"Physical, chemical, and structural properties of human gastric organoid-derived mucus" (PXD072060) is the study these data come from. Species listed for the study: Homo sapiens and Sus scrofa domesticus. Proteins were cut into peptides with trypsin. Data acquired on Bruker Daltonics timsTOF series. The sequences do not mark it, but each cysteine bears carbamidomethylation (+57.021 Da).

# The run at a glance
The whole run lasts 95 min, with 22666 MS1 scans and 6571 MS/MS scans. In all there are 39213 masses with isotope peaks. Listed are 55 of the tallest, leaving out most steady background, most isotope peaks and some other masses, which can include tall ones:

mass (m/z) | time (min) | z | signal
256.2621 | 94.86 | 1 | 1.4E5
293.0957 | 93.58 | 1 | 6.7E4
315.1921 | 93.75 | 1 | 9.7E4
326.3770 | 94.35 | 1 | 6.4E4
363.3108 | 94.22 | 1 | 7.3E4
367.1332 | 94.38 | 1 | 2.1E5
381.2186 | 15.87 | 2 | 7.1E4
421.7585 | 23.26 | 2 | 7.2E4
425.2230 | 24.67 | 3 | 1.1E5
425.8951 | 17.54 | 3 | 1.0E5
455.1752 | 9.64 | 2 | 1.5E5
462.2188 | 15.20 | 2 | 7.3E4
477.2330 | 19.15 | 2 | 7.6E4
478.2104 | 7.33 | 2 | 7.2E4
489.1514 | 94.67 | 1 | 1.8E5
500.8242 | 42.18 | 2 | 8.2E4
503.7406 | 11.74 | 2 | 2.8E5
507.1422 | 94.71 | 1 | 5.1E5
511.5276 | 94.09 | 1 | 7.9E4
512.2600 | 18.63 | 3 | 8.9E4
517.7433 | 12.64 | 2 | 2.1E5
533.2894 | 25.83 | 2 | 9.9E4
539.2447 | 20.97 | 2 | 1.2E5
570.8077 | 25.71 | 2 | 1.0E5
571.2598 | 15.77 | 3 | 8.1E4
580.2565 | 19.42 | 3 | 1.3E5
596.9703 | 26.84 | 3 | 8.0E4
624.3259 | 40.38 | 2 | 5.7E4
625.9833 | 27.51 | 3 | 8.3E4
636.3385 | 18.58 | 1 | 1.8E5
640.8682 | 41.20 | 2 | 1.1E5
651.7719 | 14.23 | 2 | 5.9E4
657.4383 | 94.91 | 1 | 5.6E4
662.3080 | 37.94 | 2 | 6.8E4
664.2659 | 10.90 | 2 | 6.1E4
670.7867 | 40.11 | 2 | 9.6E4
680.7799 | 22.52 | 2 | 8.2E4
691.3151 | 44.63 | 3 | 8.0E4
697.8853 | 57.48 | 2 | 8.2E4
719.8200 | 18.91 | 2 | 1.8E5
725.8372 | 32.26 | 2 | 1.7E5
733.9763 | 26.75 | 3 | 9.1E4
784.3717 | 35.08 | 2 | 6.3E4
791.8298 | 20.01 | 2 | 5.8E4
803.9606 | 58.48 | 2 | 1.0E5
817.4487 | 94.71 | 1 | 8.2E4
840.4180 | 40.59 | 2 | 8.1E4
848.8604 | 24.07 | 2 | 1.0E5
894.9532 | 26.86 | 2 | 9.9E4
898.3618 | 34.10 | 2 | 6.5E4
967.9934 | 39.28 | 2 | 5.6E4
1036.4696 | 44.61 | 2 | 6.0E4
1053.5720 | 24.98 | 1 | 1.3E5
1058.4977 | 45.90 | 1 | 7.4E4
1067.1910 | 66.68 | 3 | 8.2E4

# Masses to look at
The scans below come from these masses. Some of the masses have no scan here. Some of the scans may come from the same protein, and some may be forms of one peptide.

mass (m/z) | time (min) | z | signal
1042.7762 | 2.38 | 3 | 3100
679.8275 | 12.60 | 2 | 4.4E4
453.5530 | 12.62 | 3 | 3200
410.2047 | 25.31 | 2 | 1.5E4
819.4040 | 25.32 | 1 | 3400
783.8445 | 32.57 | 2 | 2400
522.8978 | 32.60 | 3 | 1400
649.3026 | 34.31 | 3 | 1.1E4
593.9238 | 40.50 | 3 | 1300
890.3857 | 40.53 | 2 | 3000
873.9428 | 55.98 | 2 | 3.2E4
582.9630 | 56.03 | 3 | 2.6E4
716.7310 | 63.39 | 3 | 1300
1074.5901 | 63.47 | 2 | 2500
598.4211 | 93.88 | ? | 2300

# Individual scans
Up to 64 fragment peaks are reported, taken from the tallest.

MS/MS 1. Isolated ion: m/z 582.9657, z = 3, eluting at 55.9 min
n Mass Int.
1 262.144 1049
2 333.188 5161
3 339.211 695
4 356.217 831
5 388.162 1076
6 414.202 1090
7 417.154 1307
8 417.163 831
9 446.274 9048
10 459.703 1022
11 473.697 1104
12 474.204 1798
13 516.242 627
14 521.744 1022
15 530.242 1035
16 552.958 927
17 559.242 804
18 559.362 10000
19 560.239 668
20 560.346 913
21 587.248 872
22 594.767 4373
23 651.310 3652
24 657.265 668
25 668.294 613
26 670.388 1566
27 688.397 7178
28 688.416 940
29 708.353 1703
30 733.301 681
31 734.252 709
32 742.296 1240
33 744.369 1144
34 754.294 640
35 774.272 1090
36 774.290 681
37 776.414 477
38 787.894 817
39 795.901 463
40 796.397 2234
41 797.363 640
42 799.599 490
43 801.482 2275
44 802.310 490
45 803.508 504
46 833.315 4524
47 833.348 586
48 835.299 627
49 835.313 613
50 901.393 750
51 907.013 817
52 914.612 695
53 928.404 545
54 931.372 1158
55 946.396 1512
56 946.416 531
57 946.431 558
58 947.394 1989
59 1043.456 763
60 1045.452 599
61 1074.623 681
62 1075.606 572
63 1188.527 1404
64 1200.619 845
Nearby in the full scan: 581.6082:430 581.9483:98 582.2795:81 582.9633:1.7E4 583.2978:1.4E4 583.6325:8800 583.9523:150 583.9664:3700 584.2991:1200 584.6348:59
Best candidate: GVGTDENCLIEILASR
Conf.: firm
Close rivals: none found
From: Annexin A10 (ANXA10, Q9UJ72)
Fragment annotation:
* 333.19 = y3 +ASR
* 446.27 = y4 +L
* 559.36 = y5 +I
* 688.40 = y6 +E
* 801.48 = y7 +I
* 795.90 = y14++
* 559.24 = b6
* 833.32 = b8 +NC
* 946.40 = b9 +L
* 1188.53 = b11 +IE
* 670.39 = y6-H2O
* 708.35 = y12-NH3++
* 356.22 = int. LIE

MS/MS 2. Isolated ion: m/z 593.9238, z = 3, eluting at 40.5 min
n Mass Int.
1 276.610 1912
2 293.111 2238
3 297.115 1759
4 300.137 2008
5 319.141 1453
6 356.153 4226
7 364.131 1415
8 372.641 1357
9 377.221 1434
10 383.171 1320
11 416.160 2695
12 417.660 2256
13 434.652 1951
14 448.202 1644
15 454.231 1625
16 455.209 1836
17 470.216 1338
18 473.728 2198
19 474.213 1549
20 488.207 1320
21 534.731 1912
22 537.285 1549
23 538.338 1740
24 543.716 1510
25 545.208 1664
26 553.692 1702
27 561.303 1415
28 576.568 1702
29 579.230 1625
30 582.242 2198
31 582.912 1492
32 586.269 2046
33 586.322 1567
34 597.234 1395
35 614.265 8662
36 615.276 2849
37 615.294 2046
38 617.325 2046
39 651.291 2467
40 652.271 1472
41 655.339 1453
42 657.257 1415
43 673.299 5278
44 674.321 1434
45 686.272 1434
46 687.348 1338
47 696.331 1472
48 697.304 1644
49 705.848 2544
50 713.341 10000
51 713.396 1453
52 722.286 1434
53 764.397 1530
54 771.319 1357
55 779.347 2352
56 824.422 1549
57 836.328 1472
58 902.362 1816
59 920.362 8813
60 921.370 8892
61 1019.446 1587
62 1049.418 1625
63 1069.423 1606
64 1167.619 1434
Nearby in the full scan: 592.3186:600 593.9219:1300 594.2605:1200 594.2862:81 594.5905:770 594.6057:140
Best candidate: WQQGNVFSCSVMHEA
Conf.: good
Close rivals: none found
From: Immunoglobulin gamma-1 heavy chain (P0DOX5) (or a close relative)
Fragment annotation:
* 356.15 = y3 +HEA
* 586.27 = y5 +VM
* 673.30 = y6 +S
* 920.36 = y8 +SC
* 614.27 = b5
* 713.34 = b6 +V
* 902.36 = y8-H2O
* 1049.42 = y9-H2O
* 597.23 = b5-NH3
* 455.21 = int. SVMH
* 921.37 = y8 13C

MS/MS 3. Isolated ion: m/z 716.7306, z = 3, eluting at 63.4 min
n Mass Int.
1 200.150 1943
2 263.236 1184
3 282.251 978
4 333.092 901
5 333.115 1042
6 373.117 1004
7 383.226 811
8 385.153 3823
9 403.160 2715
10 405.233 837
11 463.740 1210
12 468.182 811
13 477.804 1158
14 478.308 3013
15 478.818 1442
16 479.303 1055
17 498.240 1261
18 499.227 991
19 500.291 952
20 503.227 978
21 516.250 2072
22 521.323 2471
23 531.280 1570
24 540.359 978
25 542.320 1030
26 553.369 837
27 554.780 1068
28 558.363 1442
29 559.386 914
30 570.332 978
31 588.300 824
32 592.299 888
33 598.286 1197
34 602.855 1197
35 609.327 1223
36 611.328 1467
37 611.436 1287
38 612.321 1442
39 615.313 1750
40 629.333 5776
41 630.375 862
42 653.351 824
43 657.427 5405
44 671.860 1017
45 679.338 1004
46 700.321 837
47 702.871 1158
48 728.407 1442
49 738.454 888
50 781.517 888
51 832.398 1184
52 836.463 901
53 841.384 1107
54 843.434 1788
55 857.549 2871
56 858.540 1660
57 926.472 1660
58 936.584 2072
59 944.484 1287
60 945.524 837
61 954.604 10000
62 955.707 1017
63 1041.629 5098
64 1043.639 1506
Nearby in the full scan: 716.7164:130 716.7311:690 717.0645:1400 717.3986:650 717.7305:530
Best candidate: ECIILVDTYSPSLVQLVAK
Conf.: firm
Close rivals: none found
From: Proactivator polypeptide-like 1 (PSAPL1, Q6NUJ1)
Fragment annotation:
* 558.36 = y5
* 657.43 = y6 +V
* 857.55 = y8 +SL
* 954.60 = y9 +P
* 477.80 = y9++
* 1041.63 = y10 +S
* 521.32 = y10++
* 602.86 = y11++ +Y
* 403.16 = b3 +ECI
* 516.25 = b4 +I
* 629.33 = b5 +L
* 728.41 = b6 +V
* 843.43 = b7 +D
* 944.48 = b8 +T
* 936.58 = y9-H2O
* 385.15 = b3-H2O
* 498.24 = b4-H2O
* 611.33 = b5-H2O
* 926.47 = b8-H2O
* 500.29 = int. CIIL

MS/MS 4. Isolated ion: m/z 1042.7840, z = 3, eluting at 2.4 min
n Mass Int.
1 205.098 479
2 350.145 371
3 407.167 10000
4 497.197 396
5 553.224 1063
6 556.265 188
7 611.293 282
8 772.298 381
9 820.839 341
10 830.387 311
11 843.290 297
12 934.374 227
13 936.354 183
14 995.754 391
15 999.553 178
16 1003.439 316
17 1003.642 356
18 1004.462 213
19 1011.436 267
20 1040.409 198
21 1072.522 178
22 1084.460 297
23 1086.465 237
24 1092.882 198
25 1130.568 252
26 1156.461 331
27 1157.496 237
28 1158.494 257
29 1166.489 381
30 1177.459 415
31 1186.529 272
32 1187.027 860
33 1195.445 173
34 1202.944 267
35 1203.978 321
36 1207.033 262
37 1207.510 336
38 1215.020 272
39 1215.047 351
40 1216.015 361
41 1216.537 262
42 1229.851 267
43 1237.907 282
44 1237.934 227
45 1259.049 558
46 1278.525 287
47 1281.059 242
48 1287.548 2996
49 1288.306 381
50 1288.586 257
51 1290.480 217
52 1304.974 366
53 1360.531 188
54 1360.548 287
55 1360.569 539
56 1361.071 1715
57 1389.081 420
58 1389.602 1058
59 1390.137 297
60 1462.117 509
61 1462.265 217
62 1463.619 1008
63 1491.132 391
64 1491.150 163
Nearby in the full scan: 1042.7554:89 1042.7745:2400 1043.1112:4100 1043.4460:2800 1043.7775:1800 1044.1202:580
Best candidate: HPGTCPDGRCVNSPGSYTCLPCEEGYR
Conf.: tentative
Close rivals: none found
From: Latent-transforming growth factor beta-binding protein 2 (LTBP2, A0A8D1Y1C0, Sus scrofa), if the peptide is right
Fragment annotation:
* 407.17 = y6++
* 1287.55 = y22++
* 553.22 = b5
* 1157.50 = b21++
* 1278.53 = y22-H2O++

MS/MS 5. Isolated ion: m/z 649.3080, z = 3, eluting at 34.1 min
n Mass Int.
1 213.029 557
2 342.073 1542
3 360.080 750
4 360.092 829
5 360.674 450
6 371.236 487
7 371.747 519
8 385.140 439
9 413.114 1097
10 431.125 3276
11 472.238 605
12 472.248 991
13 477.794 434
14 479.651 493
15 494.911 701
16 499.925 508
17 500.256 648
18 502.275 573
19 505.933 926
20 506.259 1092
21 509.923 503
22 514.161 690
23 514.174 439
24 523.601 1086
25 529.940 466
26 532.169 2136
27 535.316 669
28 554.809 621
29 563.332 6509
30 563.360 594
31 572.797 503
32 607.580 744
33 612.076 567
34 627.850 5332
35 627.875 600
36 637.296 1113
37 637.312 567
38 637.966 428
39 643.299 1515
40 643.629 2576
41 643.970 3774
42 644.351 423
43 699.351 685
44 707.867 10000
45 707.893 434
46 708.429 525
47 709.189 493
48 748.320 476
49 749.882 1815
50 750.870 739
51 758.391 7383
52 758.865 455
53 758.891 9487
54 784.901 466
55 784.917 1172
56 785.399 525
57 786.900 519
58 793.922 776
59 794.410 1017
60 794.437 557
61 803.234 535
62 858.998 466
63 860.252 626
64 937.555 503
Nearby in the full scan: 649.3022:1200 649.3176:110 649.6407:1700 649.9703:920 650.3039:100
Best candidate: unassigned

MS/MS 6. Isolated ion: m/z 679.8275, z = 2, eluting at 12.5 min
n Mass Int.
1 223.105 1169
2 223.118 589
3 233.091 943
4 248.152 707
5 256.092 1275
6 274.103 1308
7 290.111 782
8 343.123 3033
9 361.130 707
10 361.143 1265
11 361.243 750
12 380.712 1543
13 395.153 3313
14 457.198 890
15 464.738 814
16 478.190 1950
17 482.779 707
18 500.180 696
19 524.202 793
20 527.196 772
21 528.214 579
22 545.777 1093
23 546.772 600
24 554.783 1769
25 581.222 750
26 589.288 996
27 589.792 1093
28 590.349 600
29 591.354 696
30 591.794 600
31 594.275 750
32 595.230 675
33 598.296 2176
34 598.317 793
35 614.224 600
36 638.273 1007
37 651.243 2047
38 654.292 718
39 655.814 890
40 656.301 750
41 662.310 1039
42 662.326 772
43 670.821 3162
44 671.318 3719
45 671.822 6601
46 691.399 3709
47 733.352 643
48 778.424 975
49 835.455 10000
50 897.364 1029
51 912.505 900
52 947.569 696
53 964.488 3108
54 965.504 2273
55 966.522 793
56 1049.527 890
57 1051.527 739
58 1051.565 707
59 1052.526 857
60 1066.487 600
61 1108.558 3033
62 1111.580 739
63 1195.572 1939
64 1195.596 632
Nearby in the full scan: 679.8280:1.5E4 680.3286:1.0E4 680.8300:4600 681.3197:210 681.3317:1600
Best candidate: YSGSEGSTQTLTK
Conf.: firm
Close rivals: none found
From: Protein S100-P (S100P, P25815)
Fragment annotation:
* 361.24 = y3 +LTK
* 590.35 = y5 +QT
* 691.40 = y6 +T
* 778.42 = y7 +S
* 835.46 = y8 +G
* 964.49 = y9 +E
* 1051.53 = y10 +S
* 1108.56 = y11 +G
* 554.78 = y11++
* 1195.57 = y12 +S
* 598.30 = y12++
* 395.15 = b4
* 524.20 = b5 +E
* 581.22 = b6 +G
* 897.36 = b9 +STQ
* 380.71 = y7-H2O++
* 545.78 = y11-H2O++
* 589.29 = y12-H2O++
* 589.79 = y12-NH3++
* 233.09 = b2-H2O
* 290.11 = b3-H2O
* 223.11 = a2
* 670.82 = prec-H2O++
* 671.32 = prec-NH3++
* 256.09 = int. GSE-H2O
* 274.10 = int. GSE
* 1052.53 = y10 13C

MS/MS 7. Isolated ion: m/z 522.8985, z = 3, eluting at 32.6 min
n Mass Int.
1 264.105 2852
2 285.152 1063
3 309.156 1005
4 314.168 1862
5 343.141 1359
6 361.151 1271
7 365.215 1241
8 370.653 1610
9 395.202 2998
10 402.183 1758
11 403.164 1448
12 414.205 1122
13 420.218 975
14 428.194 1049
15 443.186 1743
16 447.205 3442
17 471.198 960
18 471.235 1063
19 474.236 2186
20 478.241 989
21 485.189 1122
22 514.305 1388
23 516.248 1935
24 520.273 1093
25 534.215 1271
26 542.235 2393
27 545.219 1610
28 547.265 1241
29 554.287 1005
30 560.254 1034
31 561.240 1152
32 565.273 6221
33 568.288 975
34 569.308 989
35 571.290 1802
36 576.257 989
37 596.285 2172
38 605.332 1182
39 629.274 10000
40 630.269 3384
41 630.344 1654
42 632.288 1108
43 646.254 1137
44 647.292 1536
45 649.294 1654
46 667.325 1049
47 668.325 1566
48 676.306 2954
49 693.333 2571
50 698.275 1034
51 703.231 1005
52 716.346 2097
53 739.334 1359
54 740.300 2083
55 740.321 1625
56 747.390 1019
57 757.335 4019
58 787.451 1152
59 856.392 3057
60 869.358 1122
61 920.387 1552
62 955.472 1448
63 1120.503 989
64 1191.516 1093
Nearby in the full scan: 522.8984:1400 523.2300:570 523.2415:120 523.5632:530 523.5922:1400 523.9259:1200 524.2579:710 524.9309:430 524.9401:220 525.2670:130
Best candidate: MMIAEAYQSM(+15.99)YGR
Conf.: firm
Close rivals: none found
From: Annexin A10 (ANXA10, Q9UJ72)
Fragment annotation:
* 395.20 = y3 +YGR
* 542.24 = y4 +M(+15.99)
* 629.27 = y5 +S
* 757.34 = y6 +Q
* 920.39 = y7 +Y
* 1191.52 = y10 +AEA
* 447.21 = b4
* 576.26 = b5 +E
* 647.29 = b6 +A
* 478.24 = y4-CH4SO
* 565.27 = y5-CH4SO
* 693.33 = y6-CH4SO
* 739.33 = y6-H2O
* 740.30 = y6-NH3
* 370.65 = y6-NH3++
* 856.39 = y7-CH4SO

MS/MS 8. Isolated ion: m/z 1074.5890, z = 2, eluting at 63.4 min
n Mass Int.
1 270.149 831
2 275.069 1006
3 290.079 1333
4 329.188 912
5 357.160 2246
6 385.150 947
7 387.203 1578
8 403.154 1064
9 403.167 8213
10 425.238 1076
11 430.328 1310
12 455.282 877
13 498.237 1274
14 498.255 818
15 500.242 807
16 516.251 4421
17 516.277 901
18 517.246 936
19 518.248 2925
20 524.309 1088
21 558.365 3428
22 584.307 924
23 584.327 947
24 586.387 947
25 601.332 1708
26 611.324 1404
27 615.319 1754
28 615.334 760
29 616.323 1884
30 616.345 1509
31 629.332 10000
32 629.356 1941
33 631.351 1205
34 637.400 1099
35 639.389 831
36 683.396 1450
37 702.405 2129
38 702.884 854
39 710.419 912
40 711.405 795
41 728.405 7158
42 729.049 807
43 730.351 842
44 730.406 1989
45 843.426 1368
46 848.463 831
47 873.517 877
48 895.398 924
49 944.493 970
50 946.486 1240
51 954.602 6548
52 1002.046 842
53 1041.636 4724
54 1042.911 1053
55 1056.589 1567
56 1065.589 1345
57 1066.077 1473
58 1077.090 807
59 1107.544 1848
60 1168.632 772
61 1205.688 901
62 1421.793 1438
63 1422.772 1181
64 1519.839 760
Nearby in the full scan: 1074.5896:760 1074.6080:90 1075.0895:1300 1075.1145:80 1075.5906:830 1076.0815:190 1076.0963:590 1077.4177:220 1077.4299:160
Same neutral mass as scan 3, in a different charge state and at about the same time. Shared peaks include scan 3's b4, b5, b6, b7, b8, y5, y9 and y10.
Best candidate: ECIILVDTYSPSLVQLVAK
Conf.: firm
Close rivals: none found
From: Proactivator polypeptide-like 1 (PSAPL1, Q6NUJ1)
Fragment annotation:
* 558.37 = y5
* 954.60 = y9
* 1041.64 = y10 +S
* 1519.84 = y14
* 873.52 = y16++ +IL
* 290.08 = b2 +EC
* 403.17 = b3 +I
* 516.25 = b4 +I
* 629.33 = b5 +L
* 728.41 = b6 +V
* 843.43 = b7 +D
* 944.49 = b8 +T
* 1107.54 = b9 +Y
* 385.15 = b3-H2O
* 498.24 = b4-H2O
* 611.32 = b5-H2O
* 1065.59 = prec-H2O++
* 1066.08 = prec-NH3++

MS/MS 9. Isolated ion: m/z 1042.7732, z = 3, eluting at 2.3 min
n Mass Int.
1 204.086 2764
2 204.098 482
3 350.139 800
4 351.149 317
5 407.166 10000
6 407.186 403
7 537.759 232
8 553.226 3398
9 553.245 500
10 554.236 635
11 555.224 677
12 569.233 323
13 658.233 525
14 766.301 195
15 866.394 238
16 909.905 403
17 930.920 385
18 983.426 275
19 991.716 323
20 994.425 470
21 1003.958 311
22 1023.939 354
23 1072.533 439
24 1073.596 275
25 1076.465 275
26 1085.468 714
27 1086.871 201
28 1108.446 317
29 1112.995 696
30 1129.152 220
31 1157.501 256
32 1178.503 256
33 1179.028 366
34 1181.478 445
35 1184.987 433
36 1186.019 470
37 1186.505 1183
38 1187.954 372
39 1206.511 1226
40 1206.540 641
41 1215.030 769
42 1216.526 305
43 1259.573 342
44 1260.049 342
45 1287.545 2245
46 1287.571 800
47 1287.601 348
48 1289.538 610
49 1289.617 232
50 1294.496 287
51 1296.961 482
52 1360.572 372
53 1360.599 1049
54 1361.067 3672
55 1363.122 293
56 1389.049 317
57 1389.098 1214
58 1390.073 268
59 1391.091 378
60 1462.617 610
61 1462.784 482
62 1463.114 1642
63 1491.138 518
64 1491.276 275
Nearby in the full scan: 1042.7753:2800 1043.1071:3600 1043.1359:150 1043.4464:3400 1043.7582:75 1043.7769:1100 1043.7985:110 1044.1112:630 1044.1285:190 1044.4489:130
Best candidate: HPGTCPDGRCVNSPGSYTCLPCEEGYR
Conf.: tentative
Close rivals: none found
From: Latent-transforming growth factor beta-binding protein 2 (LTBP2, A0A8D1Y1C0, Sus scrofa), if the peptide is right
Fragment annotation:
* 407.17 = y6++
* 1287.55 = y22++
* 553.23 = b5
* 1157.50 = b21++

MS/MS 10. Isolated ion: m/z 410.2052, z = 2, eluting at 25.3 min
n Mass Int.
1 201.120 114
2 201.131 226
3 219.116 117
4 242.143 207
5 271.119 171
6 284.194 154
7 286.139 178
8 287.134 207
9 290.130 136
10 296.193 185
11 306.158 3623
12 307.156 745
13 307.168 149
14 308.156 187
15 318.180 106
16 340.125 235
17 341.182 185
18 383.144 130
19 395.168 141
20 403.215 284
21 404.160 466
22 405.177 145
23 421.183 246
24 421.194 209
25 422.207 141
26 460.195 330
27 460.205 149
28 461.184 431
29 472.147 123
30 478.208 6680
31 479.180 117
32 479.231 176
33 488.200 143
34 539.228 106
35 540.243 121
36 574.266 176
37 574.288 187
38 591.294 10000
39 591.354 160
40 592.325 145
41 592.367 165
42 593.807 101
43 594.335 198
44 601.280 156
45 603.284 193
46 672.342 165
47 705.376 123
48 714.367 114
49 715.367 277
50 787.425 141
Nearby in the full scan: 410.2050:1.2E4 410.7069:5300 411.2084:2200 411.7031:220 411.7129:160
Best candidate: DLIGDMR
Conf.: firm
Close rivals: none found
From: Annexin A10 (ANXA10, Q9UJ72)
Fragment annotation:
* 306.16 = y2 +MR
* 421.18 = y3 +D
* 478.21 = y4 +G
* 591.29 = y5 +I
* 404.16 = y3-NH3
* 460.20 = y4-H2O
* 461.18 = y4-NH3
* 574.27 = y5-NH3
* 201.12 = a2
* 284.19 = int. LIG
* 286.14 = int. IGD

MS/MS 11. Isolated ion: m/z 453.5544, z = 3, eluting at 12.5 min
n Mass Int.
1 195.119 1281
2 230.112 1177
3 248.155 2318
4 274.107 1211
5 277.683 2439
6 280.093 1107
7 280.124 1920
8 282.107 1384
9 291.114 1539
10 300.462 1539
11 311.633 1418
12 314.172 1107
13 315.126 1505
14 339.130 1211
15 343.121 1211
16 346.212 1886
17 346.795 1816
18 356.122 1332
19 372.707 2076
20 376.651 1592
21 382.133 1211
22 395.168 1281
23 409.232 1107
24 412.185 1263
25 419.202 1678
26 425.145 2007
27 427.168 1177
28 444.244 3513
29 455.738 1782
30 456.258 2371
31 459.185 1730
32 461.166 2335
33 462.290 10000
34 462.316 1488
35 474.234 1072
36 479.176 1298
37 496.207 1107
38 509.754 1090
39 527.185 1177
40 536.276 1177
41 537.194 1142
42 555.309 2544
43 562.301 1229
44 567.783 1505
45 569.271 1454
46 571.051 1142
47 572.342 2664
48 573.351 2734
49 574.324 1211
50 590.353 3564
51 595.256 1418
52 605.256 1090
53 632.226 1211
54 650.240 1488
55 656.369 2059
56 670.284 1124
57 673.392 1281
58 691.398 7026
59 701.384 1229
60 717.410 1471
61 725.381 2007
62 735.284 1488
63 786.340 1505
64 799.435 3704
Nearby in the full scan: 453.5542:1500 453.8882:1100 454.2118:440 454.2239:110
Best candidate: YSGSEGSTQTLTK
Conf.: good
Close rivals: none found
From: Protein S100-P (S100P, P25815)
Fragment annotation:
* 462.29 = y4
* 590.35 = y5 +Q
* 691.40 = y6 +T
* 572.34 = y5-H2O
* 673.39 = y6-H2O
* 409.23 = y8-H2O++
* 474.23 = y9-NH3++
* 650.24 = b7-H2O
* 280.12 = a3
* 444.24 = int. TQTL

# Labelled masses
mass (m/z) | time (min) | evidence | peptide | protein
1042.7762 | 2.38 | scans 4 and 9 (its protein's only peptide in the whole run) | HPGTCPDGRCVNSPGSYTCLPCEEGYR (uncertain) | LTBP2, if the peptide is right (rests on one peptide)
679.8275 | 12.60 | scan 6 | YSGSEGSTQTLTK | S100P
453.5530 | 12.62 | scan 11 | YSGSEGSTQTLTK | S100P
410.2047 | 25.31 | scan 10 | DLIGDMR | ANXA10
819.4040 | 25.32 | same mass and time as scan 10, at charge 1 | DLIGDMR | ANXA10
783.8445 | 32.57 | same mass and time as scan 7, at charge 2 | MMIAEAYQSM(+15.99)YGR | ANXA10
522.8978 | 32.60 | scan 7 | MMIAEAYQSM(+15.99)YGR | ANXA10
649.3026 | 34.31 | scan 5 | unassigned | -
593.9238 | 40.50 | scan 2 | WQQGNVFSCSVMHEA | Immunoglobulin gamma-1 heavy chain (P0DOX5) (or a close relative)
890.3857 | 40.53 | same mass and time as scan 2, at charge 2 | WQQGNVFSCSVMHEA | Immunoglobulin gamma-1 heavy chain (P0DOX5) (or a close relative)
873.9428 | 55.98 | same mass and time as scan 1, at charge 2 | GVGTDENCLIEILASR | ANXA10
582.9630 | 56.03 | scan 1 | GVGTDENCLIEILASR | ANXA10
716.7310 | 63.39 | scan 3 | ECIILVDTYSPSLVQLVAK | PSAPL1
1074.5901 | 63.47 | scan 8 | ECIILVDTYSPSLVQLVAK | PSAPL1
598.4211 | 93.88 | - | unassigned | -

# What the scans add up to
- Scans 1, 7 and 10: 3 peptides of Annexin A10 (ANXA10, Q9UJ72). These scans cover residues 53-72 and 104-119 of its 324 residues.